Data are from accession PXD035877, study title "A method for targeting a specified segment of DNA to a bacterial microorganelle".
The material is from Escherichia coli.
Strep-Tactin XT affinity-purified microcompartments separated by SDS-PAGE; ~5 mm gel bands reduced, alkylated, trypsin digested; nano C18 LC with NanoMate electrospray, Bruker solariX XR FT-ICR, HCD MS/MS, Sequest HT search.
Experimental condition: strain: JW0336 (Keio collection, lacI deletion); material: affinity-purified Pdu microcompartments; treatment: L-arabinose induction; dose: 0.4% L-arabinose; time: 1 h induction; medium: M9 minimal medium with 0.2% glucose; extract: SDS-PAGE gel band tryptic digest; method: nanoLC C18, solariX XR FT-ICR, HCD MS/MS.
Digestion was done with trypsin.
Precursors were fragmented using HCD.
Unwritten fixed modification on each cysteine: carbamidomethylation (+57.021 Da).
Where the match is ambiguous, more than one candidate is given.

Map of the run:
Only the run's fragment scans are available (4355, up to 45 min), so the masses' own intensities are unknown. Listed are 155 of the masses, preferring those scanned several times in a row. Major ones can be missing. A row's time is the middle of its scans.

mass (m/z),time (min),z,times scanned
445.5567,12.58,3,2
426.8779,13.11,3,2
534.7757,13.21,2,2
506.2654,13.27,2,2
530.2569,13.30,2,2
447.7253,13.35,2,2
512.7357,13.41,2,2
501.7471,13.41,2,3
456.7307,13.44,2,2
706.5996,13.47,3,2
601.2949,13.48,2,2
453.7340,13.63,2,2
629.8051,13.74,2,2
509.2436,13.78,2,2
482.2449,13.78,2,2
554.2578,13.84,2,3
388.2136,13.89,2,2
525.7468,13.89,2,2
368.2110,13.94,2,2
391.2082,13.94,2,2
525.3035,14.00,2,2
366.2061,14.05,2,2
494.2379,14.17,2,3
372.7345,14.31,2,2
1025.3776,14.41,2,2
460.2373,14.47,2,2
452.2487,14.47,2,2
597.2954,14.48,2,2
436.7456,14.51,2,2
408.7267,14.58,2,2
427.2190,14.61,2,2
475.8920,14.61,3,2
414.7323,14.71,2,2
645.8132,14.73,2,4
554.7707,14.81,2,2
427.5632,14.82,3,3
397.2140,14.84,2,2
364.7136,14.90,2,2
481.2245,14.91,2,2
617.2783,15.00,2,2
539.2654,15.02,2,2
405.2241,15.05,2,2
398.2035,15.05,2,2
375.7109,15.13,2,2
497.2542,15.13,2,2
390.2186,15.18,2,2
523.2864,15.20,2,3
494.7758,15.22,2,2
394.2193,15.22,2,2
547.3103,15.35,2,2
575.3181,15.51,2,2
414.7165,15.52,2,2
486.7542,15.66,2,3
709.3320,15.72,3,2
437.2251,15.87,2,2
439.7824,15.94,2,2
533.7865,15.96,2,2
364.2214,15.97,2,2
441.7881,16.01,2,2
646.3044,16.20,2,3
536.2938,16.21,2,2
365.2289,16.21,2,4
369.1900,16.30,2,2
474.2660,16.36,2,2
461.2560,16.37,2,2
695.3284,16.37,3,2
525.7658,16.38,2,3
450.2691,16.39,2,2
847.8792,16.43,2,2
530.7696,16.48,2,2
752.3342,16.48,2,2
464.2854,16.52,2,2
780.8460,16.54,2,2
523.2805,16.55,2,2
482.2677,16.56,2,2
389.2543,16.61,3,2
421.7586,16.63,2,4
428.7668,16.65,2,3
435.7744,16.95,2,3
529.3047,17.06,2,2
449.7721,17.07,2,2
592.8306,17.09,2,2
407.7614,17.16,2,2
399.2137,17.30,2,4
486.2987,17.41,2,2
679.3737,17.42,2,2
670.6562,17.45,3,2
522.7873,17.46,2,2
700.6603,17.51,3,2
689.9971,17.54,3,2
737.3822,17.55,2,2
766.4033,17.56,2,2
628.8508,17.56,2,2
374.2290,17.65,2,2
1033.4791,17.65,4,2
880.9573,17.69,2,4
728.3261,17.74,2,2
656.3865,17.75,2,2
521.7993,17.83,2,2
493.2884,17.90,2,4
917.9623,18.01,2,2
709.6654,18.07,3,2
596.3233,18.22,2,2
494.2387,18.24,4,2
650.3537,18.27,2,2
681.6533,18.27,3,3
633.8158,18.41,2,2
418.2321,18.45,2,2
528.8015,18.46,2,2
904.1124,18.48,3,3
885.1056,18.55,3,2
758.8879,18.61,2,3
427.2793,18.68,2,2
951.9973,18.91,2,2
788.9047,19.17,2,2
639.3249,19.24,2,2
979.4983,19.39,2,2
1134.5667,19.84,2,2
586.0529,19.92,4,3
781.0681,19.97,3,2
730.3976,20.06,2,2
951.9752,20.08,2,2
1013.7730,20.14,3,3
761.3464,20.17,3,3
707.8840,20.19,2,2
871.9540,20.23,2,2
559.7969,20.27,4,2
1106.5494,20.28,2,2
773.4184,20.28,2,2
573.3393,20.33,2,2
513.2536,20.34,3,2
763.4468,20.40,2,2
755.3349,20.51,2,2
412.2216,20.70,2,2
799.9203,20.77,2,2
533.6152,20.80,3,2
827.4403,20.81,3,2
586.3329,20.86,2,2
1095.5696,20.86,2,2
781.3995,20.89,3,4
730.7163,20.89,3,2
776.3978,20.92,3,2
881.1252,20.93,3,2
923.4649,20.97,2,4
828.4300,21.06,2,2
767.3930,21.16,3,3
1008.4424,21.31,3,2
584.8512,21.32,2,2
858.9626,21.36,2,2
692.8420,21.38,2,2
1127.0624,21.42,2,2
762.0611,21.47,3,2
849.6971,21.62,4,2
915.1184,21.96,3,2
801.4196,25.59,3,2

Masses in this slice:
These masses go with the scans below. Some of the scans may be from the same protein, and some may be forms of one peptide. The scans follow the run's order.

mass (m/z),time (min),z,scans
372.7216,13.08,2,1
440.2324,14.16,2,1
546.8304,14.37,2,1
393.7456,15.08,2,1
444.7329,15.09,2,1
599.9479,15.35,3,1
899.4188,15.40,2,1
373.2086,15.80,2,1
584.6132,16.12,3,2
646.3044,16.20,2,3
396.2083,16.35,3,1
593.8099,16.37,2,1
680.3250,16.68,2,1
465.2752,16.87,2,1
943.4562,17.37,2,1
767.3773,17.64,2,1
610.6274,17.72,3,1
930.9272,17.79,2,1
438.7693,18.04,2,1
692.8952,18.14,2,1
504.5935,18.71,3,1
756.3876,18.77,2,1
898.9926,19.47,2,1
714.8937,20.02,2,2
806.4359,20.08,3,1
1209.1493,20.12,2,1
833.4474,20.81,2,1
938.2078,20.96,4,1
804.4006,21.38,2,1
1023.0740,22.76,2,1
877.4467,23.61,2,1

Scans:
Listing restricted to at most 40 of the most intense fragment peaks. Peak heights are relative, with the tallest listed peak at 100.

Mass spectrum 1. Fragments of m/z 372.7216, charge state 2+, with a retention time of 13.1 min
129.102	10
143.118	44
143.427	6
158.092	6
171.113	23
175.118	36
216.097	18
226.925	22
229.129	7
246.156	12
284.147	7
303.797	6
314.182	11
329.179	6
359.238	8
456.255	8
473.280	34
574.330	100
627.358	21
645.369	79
Candidates, best first:
* VATNLAR, probability 99%
Source protein: ATP-dependent zinc metalloprotease FtsH (ftsH, Q8X9L0)
Peak identities: y1 175.118, y2 246.156, y3 359.238, y4 473.280, y5 574.330, y6 645.369, b2 171.113, y1-NH3 158.092, y2-NH3 229.129, y4-NH3 456.255, y6-H2O 627.358, y6-H2O^2 314.182, a2 143.118, internal TN 216.097, internal TNL 329.179

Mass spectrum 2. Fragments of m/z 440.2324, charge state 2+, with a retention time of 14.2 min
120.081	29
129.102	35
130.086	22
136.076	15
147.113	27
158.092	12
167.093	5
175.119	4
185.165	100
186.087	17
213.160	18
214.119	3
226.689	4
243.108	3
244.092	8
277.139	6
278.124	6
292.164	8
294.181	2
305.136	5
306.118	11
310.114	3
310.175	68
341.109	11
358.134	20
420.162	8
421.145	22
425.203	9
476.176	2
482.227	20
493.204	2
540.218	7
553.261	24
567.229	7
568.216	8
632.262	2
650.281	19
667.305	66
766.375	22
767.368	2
Candidates, best first:
* LVNAGDYK, probability 99%
Source protein: Sulfite reductase [NADPH] flavoprotein alpha-component (cysJ, P38038)
Peak identities: y1 147.113, y2 310.175, y3 425.203, y4 482.227, y5 553.261, y6 667.305, y7 766.375, b2 213.160, y1-H2O 129.102, y1-NH3 130.086, y2-H2O 292.164, y6-NH3 650.281, a2 185.165, internal NA-CO 158.092, internal NA 186.087, internal VN 214.119, internal NAG 243.108, internal AGD 244.092, internal NAGD 358.134, imm. Y 136.076

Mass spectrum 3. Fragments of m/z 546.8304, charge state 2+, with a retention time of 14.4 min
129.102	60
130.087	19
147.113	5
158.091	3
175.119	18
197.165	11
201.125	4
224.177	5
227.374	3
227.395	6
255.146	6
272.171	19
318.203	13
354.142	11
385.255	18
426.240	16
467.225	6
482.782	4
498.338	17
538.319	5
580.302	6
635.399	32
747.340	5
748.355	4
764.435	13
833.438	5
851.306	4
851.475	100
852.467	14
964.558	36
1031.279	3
Candidates, best first:
* KISEHLLPR, probability 99%
Source protein: Sulfite reductase [NADPH] hemoprotein beta-component (cysI, P17846)
Peak identities: y1 175.119, y2 272.171, y3 385.255, y4 498.338, y5 635.399, y5^2 318.203, y6 764.435, y7 851.475, y7^2 426.240, y8 964.558, y8^2 482.782, y1-NH3 158.091, y2-NH3 255.146, b2-H2O 224.177, p-NH3^2 538.319, internal IS 201.125, internal SEH 354.142, internal ISEH 467.225

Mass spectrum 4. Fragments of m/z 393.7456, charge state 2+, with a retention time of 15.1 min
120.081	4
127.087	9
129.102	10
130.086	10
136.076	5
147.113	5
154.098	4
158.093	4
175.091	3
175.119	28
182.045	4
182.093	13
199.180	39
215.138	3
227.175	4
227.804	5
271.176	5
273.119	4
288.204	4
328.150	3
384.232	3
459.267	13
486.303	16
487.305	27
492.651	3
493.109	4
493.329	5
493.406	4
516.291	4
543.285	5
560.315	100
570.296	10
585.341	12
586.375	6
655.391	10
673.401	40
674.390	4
Candidates, best first:
* ILTGNIR, probability 98%
Source protein: tRNA sulfurtransferase (thiI, P77718)
Peak identities: y1 175.119, y2 288.204, y4 459.267, y5 560.315, y6 673.401, b2 227.175, y1-NH3 158.093, y2-NH3 271.176, y5-NH3 543.285, y6-H2O 655.391, a2 199.180, internal LT 215.138, internal TGN 273.119

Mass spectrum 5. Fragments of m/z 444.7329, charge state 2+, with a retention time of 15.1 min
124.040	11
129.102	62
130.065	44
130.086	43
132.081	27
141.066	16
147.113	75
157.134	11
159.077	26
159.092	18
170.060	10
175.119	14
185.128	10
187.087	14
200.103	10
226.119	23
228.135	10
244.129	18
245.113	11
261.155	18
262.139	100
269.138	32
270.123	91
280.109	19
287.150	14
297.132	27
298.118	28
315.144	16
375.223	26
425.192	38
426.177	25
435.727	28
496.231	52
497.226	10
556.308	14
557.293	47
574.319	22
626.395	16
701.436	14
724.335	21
Candidates, best first:
* QWQAIDK, probability 95%
Source protein: Sulfite reductase [NADPH] hemoprotein beta-component (cysI, P17846)
Peak identities: y1 147.113, y2 262.139, y3 375.223, y5 574.319, b2 315.144, y1-H2O 129.102, y1-NH3 130.086, y2-H2O 244.129, y2-NH3 245.113, y5-H2O 556.308, y5-NH3 557.293, b2-H2O 297.132, b2-NH3 298.118, b3-H2O 425.192, b3-NH3 426.177, b4-H2O 496.231, b6-H2O 724.335, a2 287.150, p-H2O^2 435.727, internal AI-CO 157.134, internal AI 185.128, internal QA 200.103, imm. W 159.092

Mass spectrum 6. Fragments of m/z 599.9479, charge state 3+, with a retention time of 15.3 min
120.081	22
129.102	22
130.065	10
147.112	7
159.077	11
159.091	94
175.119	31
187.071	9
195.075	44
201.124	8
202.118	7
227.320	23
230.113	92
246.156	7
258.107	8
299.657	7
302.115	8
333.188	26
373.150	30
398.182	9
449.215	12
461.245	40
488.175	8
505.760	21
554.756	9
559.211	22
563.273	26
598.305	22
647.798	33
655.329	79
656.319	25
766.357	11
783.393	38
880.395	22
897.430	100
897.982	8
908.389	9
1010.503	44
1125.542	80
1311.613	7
Candidates, best first:
* TQADAWDINQGHQSAR, probability 99%
Source protein: Ferrienterobactin receptor (fepA, P05825)
Peak identities: y1 175.119, y2 246.156, y3 333.188, y4 461.245, y5 598.305, y5^2 299.657, y6 655.329, y7 783.393, y8 897.430, y8^2 449.215, y9 1010.503, y9^2 505.760, y10 1125.542, y10^2 563.273, y11 1311.613, y11^2 656.319, b2 230.113, y7-NH3 766.357, y8-NH3 880.395, y10-NH3^2 554.756, y11-NH3^2 647.798, a2 202.118, internal SA 159.077, internal AD 187.071, internal ADA 258.107, internal WD 302.115, internal DAW 373.150, internal DAWD 488.175, imm. W 159.091

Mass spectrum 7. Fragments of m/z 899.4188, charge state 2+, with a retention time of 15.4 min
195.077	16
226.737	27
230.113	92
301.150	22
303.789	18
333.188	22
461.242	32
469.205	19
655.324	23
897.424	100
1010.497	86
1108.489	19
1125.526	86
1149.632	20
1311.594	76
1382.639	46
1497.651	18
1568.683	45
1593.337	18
The same neutral mass as scan 6, at another charge and at about the same time. Shared peaks include that scan's b2, y3, y4, y6, y8, y9, y10 and y11.
Candidates, best first:
* TQADAWDINQGHQSAR, probability 99%
Source protein: Ferrienterobactin receptor (fepA, P05825)
Peak identities: y3 333.188, y4 461.242, y6 655.324, y8 897.424, y9 1010.497, y10 1125.526, y11 1311.594, y12 1382.639, y13 1497.651, y14 1568.683, b2 230.113, b3 301.150, y10-NH3 1108.489, b5-H2O 469.205

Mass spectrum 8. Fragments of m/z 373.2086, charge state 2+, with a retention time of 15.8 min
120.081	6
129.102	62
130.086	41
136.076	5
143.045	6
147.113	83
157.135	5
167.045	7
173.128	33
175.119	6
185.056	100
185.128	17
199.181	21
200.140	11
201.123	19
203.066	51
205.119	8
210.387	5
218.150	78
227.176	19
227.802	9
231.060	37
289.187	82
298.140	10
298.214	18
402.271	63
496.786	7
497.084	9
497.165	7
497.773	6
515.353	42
Candidates, best first:
* DDLLAAK, probability 99%
Source protein: Sulfite reductase [NADPH] flavoprotein alpha-component (cysJ, P38038)
Peak identities: y1 147.113, y2 218.150, y3 289.187, y4 402.271, y5 515.353, b2 231.060, y1-H2O 129.102, y1-NH3 130.086, y2-H2O 200.140, y2-NH3 201.123, a2 203.066, internal LA-CO 157.135, internal LA 185.128, internal LL-CO 199.181, internal LL 227.176, internal LLA 298.214

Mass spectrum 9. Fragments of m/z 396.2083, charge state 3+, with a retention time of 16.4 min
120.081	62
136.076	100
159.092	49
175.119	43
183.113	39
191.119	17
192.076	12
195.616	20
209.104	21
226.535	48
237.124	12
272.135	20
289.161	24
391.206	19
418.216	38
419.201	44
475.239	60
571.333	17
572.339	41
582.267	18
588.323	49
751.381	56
Candidates, best first:
* QVAHYLWNR, probability 99%
Source protein: tRNA sulfurtransferase (thiI, P77718)
Peak identities: y1 175.119, y2 289.161, y3 475.239, y4 588.323, y5 751.381, y2-NH3 272.135, b4-H2O 418.216, b4-NH3 419.201, b5-NH3 582.267, internal AH 209.104, imm. Y 136.076, imm. W 159.092

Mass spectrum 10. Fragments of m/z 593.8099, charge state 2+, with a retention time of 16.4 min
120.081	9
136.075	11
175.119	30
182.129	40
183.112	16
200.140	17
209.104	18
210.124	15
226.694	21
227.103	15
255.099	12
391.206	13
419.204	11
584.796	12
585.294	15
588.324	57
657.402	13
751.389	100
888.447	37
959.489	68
The same neutral mass as scan 9, in a different charge state and at about the same time. Recurring here: that scan's y1, y4 and y5.
Candidates, best first:
* QVAHYLWNR, probability 99%
Source protein: tRNA sulfurtransferase (thiI, P77718)
Peak identities: y1 175.119, y4 588.324, y5 751.389, y6 888.447, y7 959.489, b2-H2O 210.124, b4-NH3 419.204, a2 200.140, p-NH3^2 585.294, internal AH 209.104, imm. Y 136.075

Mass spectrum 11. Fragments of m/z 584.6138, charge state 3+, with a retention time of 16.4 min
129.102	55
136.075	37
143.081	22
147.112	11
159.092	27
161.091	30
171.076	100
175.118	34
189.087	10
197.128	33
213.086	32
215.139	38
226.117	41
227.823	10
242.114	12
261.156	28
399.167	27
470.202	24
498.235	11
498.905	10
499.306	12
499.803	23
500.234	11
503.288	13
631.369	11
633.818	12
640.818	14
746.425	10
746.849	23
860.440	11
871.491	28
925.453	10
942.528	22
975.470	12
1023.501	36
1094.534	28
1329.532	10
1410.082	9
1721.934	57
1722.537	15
Candidates, best first:
* STAPDWAYNDKEINK, probability 99%
Source protein: Hydroxamate siderophore receptor FhuE (fhuE, P16869)
Peak identities: y1 147.112, y2 261.156, y4 503.288, y5 631.369, y7 860.440, y8 1023.501, y9 1094.534, y10^2 640.818, y12^2 746.849, y12^3 498.235, b2 189.087, y1-H2O 129.102, b2-H2O 171.076, b3-H2O 242.114, a2 161.091, internal PD 213.086, internal APDW 470.202, imm. Y 136.075, imm. W 159.092

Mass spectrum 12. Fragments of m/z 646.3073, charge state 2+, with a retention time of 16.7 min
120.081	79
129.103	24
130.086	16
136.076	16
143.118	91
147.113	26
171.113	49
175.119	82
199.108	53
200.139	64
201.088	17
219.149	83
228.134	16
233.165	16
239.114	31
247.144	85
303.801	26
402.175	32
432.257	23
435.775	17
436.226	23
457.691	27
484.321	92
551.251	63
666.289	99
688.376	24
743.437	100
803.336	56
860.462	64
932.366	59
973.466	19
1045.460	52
Candidates, best first:
* VFIEHN(+0.98)DNFR, probability 99%
Source protein: Sulfite reductase [NADPH] flavoprotein alpha-component (cysJ, P38038)
Peak identities: y1 175.119, y3 436.226, y4 551.251, y5 666.289, y6 803.336, y6^2 402.175, y7 932.366, y8 1045.460, b2 247.144, y7-H2O^2 457.691, a2 219.149, imm. F 120.081

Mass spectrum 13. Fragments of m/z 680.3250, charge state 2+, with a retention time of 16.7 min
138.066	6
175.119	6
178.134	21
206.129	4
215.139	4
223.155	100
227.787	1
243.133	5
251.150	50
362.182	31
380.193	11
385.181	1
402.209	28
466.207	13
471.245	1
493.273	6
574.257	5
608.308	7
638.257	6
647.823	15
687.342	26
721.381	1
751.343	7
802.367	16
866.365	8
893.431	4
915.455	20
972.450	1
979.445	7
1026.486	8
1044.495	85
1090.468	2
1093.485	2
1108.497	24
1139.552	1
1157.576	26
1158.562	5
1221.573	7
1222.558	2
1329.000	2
Candidates, best first:
* HIEIDLGDSGM(+15.99)R selected as M+1, probability 99%
Source protein: Sulfite reductase [NADPH] flavoprotein alpha-component (cysJ, P38038)
Peak identities: y1 175.119, y4 466.207, y6 638.257, y7 751.343, y8 866.365, y9 979.445, y10 1108.497, y11 1221.573, b2 251.150, b3 380.193, b4 493.273, b5 608.308, b6 721.381, b8 893.431, y4-CH4SO 402.209, y6-CH4SO 574.257, y7-CH4SO 687.342, y8-CH4SO 802.367, y9-CH4SO 915.455, y10-CH4SO 1044.495, y10-H2O 1090.468, y11-CH4SO 1157.576, b3-H2O 362.182, a2 223.155, p-CH4SO^2 647.823, internal IE-CO 215.139, internal IE 243.133, internal IEID 471.245

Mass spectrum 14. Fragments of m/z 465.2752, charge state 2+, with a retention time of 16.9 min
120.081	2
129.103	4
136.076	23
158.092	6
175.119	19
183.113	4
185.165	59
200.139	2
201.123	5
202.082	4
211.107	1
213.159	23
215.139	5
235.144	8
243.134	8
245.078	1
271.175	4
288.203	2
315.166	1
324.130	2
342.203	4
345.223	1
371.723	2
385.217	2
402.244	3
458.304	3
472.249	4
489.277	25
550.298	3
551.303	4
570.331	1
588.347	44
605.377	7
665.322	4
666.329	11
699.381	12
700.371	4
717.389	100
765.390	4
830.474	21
Candidates, best first:
* VLEVSNLR, probability 99%
Source protein: Energy-dependent translational throttle protein EttA (ettA, P0A9W4)
Peak identities: y1 175.119, y2 288.203, y3 402.244, y4 489.277, y5 588.347, y6 717.389, y7 830.474, b2 213.159, b3 342.203, y1-NH3 158.092, y2-NH3 271.175, y3-NH3 385.217, y4-NH3 472.249, y5-H2O 570.331, y6-H2O 699.381, a2 185.165, internal SN 202.082, internal LE-CO 215.139, internal LE 243.134, internal SNL 315.166

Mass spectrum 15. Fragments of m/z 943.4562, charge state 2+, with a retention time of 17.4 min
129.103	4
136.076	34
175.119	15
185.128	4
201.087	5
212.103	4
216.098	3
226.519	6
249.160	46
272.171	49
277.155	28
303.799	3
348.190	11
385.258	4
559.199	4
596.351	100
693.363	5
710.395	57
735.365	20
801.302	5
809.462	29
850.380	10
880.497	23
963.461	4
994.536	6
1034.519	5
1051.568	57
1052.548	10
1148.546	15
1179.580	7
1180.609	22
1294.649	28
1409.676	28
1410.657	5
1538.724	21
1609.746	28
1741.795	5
Candidates, best first:
* YIAEDNEGNAVNPNLPR, probability 99%
Source protein: Hydroxamate siderophore receptor FhuE (fhuE, P16869)
Peak identities: y1 175.119, y2 272.171, y3 385.258, y5 596.351, y6 710.395, y7 809.462, y8 880.497, y9 994.536, y10 1051.568, y11 1180.609, y12 1294.649, y13 1409.676, y14 1538.724, y15 1609.746, b2 277.155, b3 348.190, y6-NH3 693.363, a2 249.160, internal IA 185.128, internal AE 201.087, internal NP 212.103, imm. Y 136.076

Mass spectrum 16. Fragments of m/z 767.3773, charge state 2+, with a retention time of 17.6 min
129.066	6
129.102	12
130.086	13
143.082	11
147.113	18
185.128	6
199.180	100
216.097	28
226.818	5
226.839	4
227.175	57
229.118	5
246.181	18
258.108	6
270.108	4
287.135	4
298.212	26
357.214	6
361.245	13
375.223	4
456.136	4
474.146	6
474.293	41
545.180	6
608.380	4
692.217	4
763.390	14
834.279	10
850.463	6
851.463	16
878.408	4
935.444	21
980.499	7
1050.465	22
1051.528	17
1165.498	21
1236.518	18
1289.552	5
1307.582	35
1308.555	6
Candidates, best first: unknown

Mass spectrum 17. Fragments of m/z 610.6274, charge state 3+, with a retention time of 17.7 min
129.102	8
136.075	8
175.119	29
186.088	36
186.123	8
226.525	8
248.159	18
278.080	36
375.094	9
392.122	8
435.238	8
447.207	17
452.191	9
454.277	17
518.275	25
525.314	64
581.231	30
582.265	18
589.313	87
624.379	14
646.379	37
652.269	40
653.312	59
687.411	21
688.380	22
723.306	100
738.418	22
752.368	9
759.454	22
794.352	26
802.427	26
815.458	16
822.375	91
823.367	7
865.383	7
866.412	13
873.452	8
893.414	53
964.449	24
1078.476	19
Candidates, best first:
* GDAAHEAAVAANVAM(+15.99)LM(+15.99)R, probability 99%
Source protein: Bifunctional protein TrpGD (trpGD, P00904)
Peak identities: y1 175.119, y3 435.238, y4 582.265, y5 653.312, y7 866.412, b5 452.191, b6 581.231, b7 652.269, b8 723.306, b9 822.375, b10 893.414, b10^2 447.207, b11 964.449, y4-CH4SO 518.275, y5-CH4SO 589.313, y6-CH4SO 688.380, y7-CH4SO 802.427, internal AN 186.088

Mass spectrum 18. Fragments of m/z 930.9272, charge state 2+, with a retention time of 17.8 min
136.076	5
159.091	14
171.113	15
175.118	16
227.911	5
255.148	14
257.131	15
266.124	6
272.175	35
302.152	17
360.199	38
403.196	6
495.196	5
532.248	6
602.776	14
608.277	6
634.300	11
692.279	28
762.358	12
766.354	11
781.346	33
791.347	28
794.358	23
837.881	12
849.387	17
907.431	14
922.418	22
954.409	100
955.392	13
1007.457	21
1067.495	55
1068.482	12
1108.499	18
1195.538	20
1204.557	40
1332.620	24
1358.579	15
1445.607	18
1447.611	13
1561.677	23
Candidates, best first:
* WINDGAHIYVCGDANR, probability 99%
Source protein: Sulfite reductase [NADPH] flavoprotein alpha-component (cysJ, P38038)
Peak identities: y1 175.118, y3 360.199, y5 532.248, y6 692.279, y7 791.347, y8 954.409, y9 1067.495, y10 1204.557, y10^2 602.776, y12 1332.620, y14 1561.677, y14^2 781.346, y15^2 837.881, b7 794.358, b8 907.431, a2 272.175, p-NH3^2 922.418, internal GAH 266.124, imm. Y 136.076, imm. W 159.091

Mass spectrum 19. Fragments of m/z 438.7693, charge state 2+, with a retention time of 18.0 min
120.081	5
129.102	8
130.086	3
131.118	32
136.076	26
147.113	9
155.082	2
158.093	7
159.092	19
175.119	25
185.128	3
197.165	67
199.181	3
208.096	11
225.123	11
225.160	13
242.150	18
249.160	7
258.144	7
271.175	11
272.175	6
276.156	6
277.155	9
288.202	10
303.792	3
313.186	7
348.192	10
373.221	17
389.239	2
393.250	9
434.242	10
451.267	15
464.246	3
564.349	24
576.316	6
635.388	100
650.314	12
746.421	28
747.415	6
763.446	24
Candidates, best first:
* LQALYLR, probability 99%
Source protein: tRNA sulfurtransferase (thiI, P77718)
Peak identities: y1 175.119, y2 288.202, y3 451.267, y4 564.349, y5 635.388, y6 763.446, b2 242.150, b3 313.186, y1-NH3 158.093, y2-NH3 271.175, y3-NH3 434.242, y6-NH3 746.421, b2-NH3 225.123, internal AL 185.128, internal LY-CO 249.160, internal LY 277.155, internal ALY 348.192, imm. Y 136.076

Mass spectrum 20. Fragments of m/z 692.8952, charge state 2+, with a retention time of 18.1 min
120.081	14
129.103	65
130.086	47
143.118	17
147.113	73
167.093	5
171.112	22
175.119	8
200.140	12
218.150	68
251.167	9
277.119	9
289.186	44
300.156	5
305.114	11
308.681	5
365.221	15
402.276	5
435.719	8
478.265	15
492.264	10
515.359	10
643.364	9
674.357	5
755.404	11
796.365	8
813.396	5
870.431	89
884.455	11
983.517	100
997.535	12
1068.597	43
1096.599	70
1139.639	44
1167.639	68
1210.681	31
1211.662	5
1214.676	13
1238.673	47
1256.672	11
Compared with scan 8, this peptide measures about 639.37 Da heavier. Recurring here: scan 8's y1, y2, y3, y4 and y5. Moved by the same mass: that scan's b2 to 870.431 (b8 here).
Candidates, best first:
* VAEALRDDLLAAK, probability 99%
Source protein: Sulfite reductase [NADPH] flavoprotein alpha-component (cysJ, P38038)
Peak identities: y1 147.113, y2 218.150, y3 289.186, y4 402.276, y5 515.359, y11 1214.676, y12^2 643.364, b2 171.112, b3 300.156, b7 755.404, b8 870.431, b8^2 435.719, b9 983.517, b9^2 492.264, b10 1096.599, b11 1167.639, b12 1238.673, y1-H2O 129.103, y1-NH3 130.086, y2-H2O 200.140, y10-NH3 1068.597, a2 143.118, a11 1139.639, a12 1210.681

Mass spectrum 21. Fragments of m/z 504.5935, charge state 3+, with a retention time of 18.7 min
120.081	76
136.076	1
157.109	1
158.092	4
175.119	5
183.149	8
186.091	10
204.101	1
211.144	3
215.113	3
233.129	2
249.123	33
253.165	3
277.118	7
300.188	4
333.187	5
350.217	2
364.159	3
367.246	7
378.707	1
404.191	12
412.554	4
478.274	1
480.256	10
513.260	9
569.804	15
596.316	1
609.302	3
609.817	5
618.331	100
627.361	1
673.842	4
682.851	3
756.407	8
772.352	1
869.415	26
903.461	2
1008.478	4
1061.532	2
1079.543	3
Candidates, best first:
* FEPIRPYEFTGR, probability 99%
Source protein: Sulfite reductase [NADPH] hemoprotein beta-component (cysI, P17846)
Peak identities: y1 175.119, y3 333.187, y4 480.256, y5 609.302, y7 869.415, y8^2 513.260, y9^2 569.804, y10^2 618.331, y10^3 412.554, y11^2 682.851, b2 277.118, y1-H2O 157.109, y1-NH3 158.092, y2-NH3 215.113, y10-NH3^2 609.817, y11-H2O^2 673.842, a2 249.123, internal PI-CO 183.149, internal PI 211.144, internal PIR 367.246, internal PIRPY 627.361, internal PIRPYE 756.407, imm. F 120.081, imm. Y 136.076

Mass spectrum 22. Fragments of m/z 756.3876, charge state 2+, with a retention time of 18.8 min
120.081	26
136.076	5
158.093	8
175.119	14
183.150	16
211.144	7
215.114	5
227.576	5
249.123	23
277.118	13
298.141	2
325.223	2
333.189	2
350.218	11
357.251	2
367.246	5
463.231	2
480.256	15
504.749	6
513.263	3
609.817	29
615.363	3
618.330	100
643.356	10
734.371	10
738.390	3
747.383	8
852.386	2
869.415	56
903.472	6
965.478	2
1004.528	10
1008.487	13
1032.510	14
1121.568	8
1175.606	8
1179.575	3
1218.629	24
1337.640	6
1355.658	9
Same neutral mass as scan 21, in a different charge state and at about the same time. The peaks in common include scan 21's b2, y1, y3, y4, y7, y8^2 and y10^2.
Candidates, best first:
* FEPIRPYEFTGR, probability 99%
Source protein: Sulfite reductase [NADPH] hemoprotein beta-component (cysI, P17846)
Peak identities: y1 175.119, y3 333.189, y4 480.256, y7 869.415, y8^2 513.263, y10^2 618.330, b2 277.118, b5 643.356, b7 903.472, b8 1032.510, b9 1179.575, b11 1337.640, y1-NH3 158.093, y2-NH3 215.114, y4-NH3 463.231, y7-NH3 852.386, y8-NH3 1008.487, y8-NH3^2 504.749, y9-NH3 1121.568, y10-NH3 1218.629, y10-NH3^2 609.817, a2 249.123, a5 615.363, p-H2O^2 747.383, internal PI-CO 183.150, internal PI 211.144, internal PIR 367.246, imm. F 120.081, imm. Y 136.076

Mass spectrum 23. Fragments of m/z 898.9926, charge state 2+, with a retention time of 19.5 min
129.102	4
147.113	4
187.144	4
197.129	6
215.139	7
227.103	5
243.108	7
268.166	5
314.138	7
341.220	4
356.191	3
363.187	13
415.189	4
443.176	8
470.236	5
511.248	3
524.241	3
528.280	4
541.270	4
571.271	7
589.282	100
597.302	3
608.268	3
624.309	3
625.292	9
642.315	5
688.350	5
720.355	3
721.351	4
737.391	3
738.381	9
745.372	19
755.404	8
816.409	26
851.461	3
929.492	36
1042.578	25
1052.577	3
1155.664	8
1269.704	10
Candidates, best first:
* ITANQNLIIAGVPESEK, probability 99%
Source protein: Sulfite reductase [NADPH] hemoprotein beta-component (cysI, P17846)
Peak identities: y1 147.113, y3 363.187, y5 589.282, y6 688.350, y7 745.372, y8 816.409, y9 929.492, y10 1042.578, y11 1155.664, y12 1269.704, b2 215.139, b5 528.280, b6 642.315, b7 755.404, y1-H2O 129.102, y5-H2O 571.271, b2-H2O 197.129, b3-H2O 268.166, b5-NH3 511.248, b6-H2O 624.309, b6-NH3 625.292, b7-H2O 737.391, b7-NH3 738.381, b8-NH3 851.461, a2 187.144, internal PE 227.103, internal NQ 243.108, internal NLI 341.220, internal QNL 356.191, internal PESE 443.176, internal NQNL 470.236

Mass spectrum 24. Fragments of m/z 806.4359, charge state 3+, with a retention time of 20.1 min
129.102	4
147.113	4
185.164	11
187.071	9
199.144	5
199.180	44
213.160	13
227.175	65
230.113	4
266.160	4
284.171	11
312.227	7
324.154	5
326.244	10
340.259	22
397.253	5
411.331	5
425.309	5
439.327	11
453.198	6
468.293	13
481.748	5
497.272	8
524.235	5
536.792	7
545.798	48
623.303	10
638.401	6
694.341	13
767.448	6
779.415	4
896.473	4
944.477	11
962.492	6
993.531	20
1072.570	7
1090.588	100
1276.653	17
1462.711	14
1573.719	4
Candidates, best first:
* LLIVVTSTQGEGEPPEEAVALHK, probability 99%
Source protein: Sulfite reductase [NADPH] flavoprotein alpha-component (cysJ, P38038)
Peak identities: y1 147.113, y2 284.171, y3 397.253, y4 468.293, y6 638.401, y9 993.531, y9^2 497.272, y10 1090.588, y10^2 545.798, y12 1276.653, y14 1462.711, b2 227.175, b3 340.259, b4 439.327, y1-H2O 129.102, y2-H2O 266.160, y10-H2O 1072.570, y10-H2O^2 536.792, y13-H2O^2 694.341, a2 199.180, a4 411.331, internal IV-CO 185.164, internal GE 187.071, internal VV 199.144, internal IV 213.160, internal TQ 230.113, internal IVV 312.227, internal EPP 324.154, internal LIV 326.244, internal LIVV 425.309, internal EPPE 453.198, internal PPEEA 524.235, internal PPEEAV 623.303

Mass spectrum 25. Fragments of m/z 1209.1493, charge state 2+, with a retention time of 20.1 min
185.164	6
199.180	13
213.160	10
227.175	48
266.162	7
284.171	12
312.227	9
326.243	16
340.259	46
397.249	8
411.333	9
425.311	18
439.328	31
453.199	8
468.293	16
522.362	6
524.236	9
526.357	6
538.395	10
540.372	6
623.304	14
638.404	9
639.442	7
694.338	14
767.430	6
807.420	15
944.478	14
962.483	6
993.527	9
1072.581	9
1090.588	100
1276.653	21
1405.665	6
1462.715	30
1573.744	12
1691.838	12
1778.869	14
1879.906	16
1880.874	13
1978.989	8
The same neutral mass as scan 24, in a different charge state and at about the same time. The peaks in common include that scan's y2, y3, y4, y6, y9, y10, y12 and y14.
Candidates, best first:
* LLIVVTSTQGEGEPPEEAVALHK, probability 99%
Source protein: Sulfite reductase [NADPH] flavoprotein alpha-component (cysJ, P38038)
Peak identities: y2 284.171, y3 397.249, y4 468.293, y6 638.404, y7 767.430, y9 993.527, y10 1090.588, y12 1276.653, y14 1462.715, y16 1691.838, y17 1778.869, y18 1879.906, y19 1978.989, b2 227.175, b3 340.259, b4 439.328, b5 538.395, b6 639.442, y2-H2O 266.162, y10-H2O 1072.581, y13-H2O^2 694.338, y15-NH3 1573.744, a2 199.180, a4 411.333, internal IV-CO 185.164, internal IV 213.160, internal IVV 312.227, internal LIV 326.243, internal LIVV 425.311, internal EPPE 453.199, internal PPEEA 524.236, internal PPEEAV 623.304

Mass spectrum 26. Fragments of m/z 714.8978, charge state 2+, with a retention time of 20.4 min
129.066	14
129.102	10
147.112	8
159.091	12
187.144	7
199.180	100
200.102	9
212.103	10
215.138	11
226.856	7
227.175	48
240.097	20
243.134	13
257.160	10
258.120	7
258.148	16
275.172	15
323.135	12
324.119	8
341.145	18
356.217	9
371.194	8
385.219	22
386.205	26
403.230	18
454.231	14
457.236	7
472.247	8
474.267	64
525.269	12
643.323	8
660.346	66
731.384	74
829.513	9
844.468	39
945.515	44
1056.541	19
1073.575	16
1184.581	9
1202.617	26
Candidates, best first:
* LLEQTLAWAQQK, probability 99%
Source protein: Bifunctional protein TrpGD (trpGD, P00904)
Peak identities: y1 147.112, y2 275.172, y3 403.230, y4 474.267, y5 660.346, y6 731.384, y7 844.468, y8 945.515, y9 1073.575, y10 1202.617, b2 227.175, b3 356.217, y1-H2O 129.102, y2-H2O 257.160, y2-NH3 258.148, y3-H2O 385.219, y3-NH3 386.205, y4-NH3 457.236, y5-NH3 643.323, y9-NH3 1056.541, a2 199.180, internal TL-CO 187.144, internal AQ 200.102, internal TL 215.138, internal LE 243.134, internal LEQ 371.194, imm. W 159.091

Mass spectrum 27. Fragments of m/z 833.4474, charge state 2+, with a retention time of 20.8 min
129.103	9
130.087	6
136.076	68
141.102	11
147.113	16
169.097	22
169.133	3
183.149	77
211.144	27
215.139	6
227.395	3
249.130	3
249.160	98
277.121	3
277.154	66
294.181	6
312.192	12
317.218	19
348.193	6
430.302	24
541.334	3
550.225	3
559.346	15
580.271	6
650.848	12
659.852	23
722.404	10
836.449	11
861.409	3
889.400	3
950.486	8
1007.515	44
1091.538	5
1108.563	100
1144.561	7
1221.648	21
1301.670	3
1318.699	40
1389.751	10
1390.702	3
Candidates, best first:
* YLAPITGNNYELGLK, probability 99%
Source protein: Hydroxamate siderophore receptor FhuE (fhuE, P16869)
Peak identities: y1 147.113, y3 317.218, y4 430.302, y5 559.346, y6 722.404, y7 836.449, y8 950.486, y9 1007.515, y10 1108.563, y11 1221.648, y12 1318.699, y12^2 659.852, b2 277.154, b3 348.193, y1-H2O 129.103, y1-NH3 130.087, y5-H2O 541.334, y10-NH3 1091.538, y12-NH3 1301.670, y12-H2O^2 650.848, a2 249.160, internal AP-CO 141.102, internal AP 169.097, internal PI-CO 183.149, internal PI 211.144, internal IT 215.139, internal PIT-H2O 294.181, internal PIT 312.192, imm. Y 136.076

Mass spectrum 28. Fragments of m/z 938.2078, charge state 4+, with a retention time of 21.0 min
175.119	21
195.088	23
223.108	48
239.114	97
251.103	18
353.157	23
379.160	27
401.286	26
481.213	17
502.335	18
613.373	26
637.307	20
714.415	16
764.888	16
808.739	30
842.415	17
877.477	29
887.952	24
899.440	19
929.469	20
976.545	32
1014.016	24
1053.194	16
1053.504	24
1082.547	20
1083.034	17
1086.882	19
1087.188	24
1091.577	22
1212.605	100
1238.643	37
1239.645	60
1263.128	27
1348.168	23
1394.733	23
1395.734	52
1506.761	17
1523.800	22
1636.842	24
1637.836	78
Candidates, best first:
* SYQLTAEDFGLTPYHQEQLAGGTPEENRDILTR, probability 90%
Source protein: Bifunctional protein TrpGD (trpGD, P00904)
Peak identities: y1 175.119, y4 502.335, y14^2 764.888, y18^2 1014.016, y19^2 1082.547, y21^2 1212.605, y21^3 808.739, y22^2 1263.128, y22^3 842.415, y24^2 1348.168, y28^3 1053.194, b2 251.103, b3 379.160, a2 223.108

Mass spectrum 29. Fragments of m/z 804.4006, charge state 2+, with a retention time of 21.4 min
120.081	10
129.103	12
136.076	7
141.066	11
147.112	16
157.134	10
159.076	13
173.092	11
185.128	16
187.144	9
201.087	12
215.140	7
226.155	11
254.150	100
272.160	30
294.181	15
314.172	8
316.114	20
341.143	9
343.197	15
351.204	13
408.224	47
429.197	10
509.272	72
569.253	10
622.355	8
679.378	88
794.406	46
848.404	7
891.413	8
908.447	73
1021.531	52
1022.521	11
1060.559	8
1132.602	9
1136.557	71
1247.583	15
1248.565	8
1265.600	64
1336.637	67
Candidates, best first:
* GTIAEDLNDGLTGGFK, probability 99%
Source protein: Sulfite reductase [NADPH] hemoprotein beta-component (cysI, P17846)
Peak identities: y1 147.112, y2 294.181, y3 351.204, y4 408.224, y5 509.272, y6 622.355, y7 679.378, y8 794.406, y9 908.447, y10 1021.531, y11 1136.557, y12 1265.600, y13 1336.637, b2 159.076, b3 272.160, b4 343.197, y1-H2O 129.103, y9-NH3 891.413, y12-H2O 1247.583, y12-NH3 1248.565, b2-H2O 141.066, b3-H2O 254.150, b6-H2O 569.253, internal IA-CO 157.134, internal AE-CO 173.092, internal IA 185.128, internal TI-CO 187.144, internal AE 201.087, internal TI 215.140, internal IAE 314.172, internal AED 316.114, internal IAED 429.197, imm. F 120.081

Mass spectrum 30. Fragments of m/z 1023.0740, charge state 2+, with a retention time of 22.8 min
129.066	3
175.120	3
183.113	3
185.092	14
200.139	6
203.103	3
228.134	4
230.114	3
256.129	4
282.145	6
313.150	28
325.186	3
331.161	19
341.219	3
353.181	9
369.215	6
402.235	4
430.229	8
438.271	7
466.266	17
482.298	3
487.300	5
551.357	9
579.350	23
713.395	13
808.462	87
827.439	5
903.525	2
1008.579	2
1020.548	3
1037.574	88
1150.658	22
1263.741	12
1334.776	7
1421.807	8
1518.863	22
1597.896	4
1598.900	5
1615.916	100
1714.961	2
Candidates, best first:
* TTQVPPSALLPLNPEQLAR, probability 99%
Source protein: Sulfite reductase [NADPH] flavoprotein alpha-component (cysJ, P38038)
Peak identities: y1 175.120, y4 487.300, y6 713.395, y7 827.439, y9 1037.574, y10 1150.658, y11 1263.741, y12 1334.776, y13 1421.807, y14 1518.863, y15 1615.916, y15^2 808.462, b2 203.103, b3 331.161, b4 430.229, b10 1008.579, y9-NH3 1020.548, y15-H2O 1597.896, y15-NH3 1598.900, b2-H2O 185.092, b3-H2O 313.150, a4 402.235, internal QV-CO 200.139, internal QV 228.134, internal TQ 230.114, internal PSA 256.129, internal PPS 282.145, internal QVP 325.186, internal PPSA 353.181, internal PSAL 369.215, internal LPLN 438.271, internal PPSAL 466.266, internal PSALL 482.298, internal PPSALL 579.350

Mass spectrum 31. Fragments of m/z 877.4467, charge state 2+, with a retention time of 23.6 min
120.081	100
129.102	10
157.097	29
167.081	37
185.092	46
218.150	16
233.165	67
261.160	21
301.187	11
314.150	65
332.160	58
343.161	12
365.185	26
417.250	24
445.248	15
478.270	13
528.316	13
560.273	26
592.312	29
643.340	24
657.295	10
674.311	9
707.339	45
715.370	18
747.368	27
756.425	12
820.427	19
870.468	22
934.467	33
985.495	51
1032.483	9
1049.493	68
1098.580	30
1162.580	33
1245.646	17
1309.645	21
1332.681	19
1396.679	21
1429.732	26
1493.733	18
Candidates, best first:
* FLPSFIDNIDNLM(+15.99)AK, probability 99%
Source protein: Sulfite reductase [NADPH] hemoprotein beta-component (cysI, P17846)
Peak identities: y2 218.150, y3 365.185, y4 478.270, y6 707.339, y9 1049.493, y11 1309.645, y12 1396.679, y13 1493.733, y13^2 747.368, b2 261.160, b4 445.248, b5 592.312, b7 820.427, b8 934.467, b10 1162.580, y1-H2O 129.102, y3-CH4SO 301.187, y5-CH4SO 528.316, y6-CH4SO 643.340, y7-CH4SO 756.425, y8-CH4SO 870.468, y9-CH4SO 985.495, y10-CH4SO 1098.580, y11-CH4SO 1245.646, y12-CH4SO 1332.681, y13-CH4SO 1429.732, y13-CH4SO^2 715.370, a2 233.165, a4 417.250, internal PS-CO 157.097, internal PS-H2O 167.081, internal PS 185.092, internal PSF-H2O 314.150, internal PSF 332.160, internal IDN 343.161, internal PSFID 560.273, internal PSFIDN 674.311, imm. F 120.081

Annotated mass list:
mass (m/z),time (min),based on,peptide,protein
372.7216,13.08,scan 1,VATNLAR,ftsH
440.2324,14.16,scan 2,LVNAGDYK,cysJ
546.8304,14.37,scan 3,KISEHLLPR,cysI
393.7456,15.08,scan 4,ILTGNIR,thiI
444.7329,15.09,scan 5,QWQAIDK,cysI
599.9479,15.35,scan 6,TQADAWDINQGHQSAR,fepA
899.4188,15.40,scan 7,TQADAWDINQGHQSAR,fepA
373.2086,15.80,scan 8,DDLLAAK,cysJ
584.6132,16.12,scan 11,STAPDWAYNDKEINK,fhuE
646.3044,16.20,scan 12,VFIEHN(+0.98)DNFR,cysJ
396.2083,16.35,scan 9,QVAHYLWNR,thiI
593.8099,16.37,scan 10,QVAHYLWNR,thiI
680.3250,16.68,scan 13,HIEIDLGDSGM(+15.99)R selected as M+1,cysJ
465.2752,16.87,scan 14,VLEVSNLR,ettA
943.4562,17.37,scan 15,YIAEDNEGNAVNPNLPR,fhuE
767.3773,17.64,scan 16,no label,-
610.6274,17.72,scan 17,GDAAHEAAVAANVAM(+15.99)LM(+15.99)R,trpGD
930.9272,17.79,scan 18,WINDGAHIYVCGDANR,cysJ
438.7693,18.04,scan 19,LQALYLR,thiI
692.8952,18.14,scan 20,VAEALRDDLLAAK,cysJ
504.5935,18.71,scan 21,FEPIRPYEFTGR,cysI
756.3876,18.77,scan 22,FEPIRPYEFTGR,cysI
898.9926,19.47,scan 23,ITANQNLIIAGVPESEK,cysI
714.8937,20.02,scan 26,LLEQTLAWAQQK,trpGD
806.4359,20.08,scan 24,LLIVVTSTQGEGEPPEEAVALHK,cysJ
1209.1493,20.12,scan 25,LLIVVTSTQGEGEPPEEAVALHK,cysJ
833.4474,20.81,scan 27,YLAPITGNNYELGLK,fhuE
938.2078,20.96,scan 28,SYQLTAEDFGLTPYHQEQLAGGTPEENRDILTR,trpGD
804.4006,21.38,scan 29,GTIAEDLNDGLTGGFK,cysI
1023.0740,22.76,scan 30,TTQVPPSALLPLNPEQLAR,cysJ
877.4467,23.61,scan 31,FLPSFIDNIDNLM(+15.99)AK,cysI

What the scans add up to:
- Scans 2, 8, 12, 13, 18, 20, 24, 25 and 30: 8 peptides of Sulfite reductase [NADPH] flavoprotein alpha-component (cysJ, P38038). These scans cover residues 2-20, 78-90, 95-102, 111-133, 258-269, 437-446 and 542-557 of its 599 residues.
- Scans 3, 5, 21, 22, 23, 29 and 31: 6 peptides of Sulfite reductase [NADPH] hemoprotein beta-component (cysI, P17846). These scans cover residues 30-45, 95-101, 176-184, 331-342, 392-408 and 450-464 of its 570 residues.
- Scans 4, 9, 10 and 19: 3 peptides of tRNA sulfurtransferase (thiI, P77718). These scans cover residues 25-31, 222-230 and 464-470 of its 482 residues.
- Scans 11, 15 and 27: 3 peptides of Hydroxamate siderophore receptor FhuE (fhuE, P16869). These scans cover residues 295-309, 528-542 and 613-629 of its 729 residues.
- Scans 17, 26 and 28: 3 peptides of Bifunctional protein TrpGD (trpGD, P00904). These scans cover residues 182-193, 442-474 and 480-497 of its 531 residues.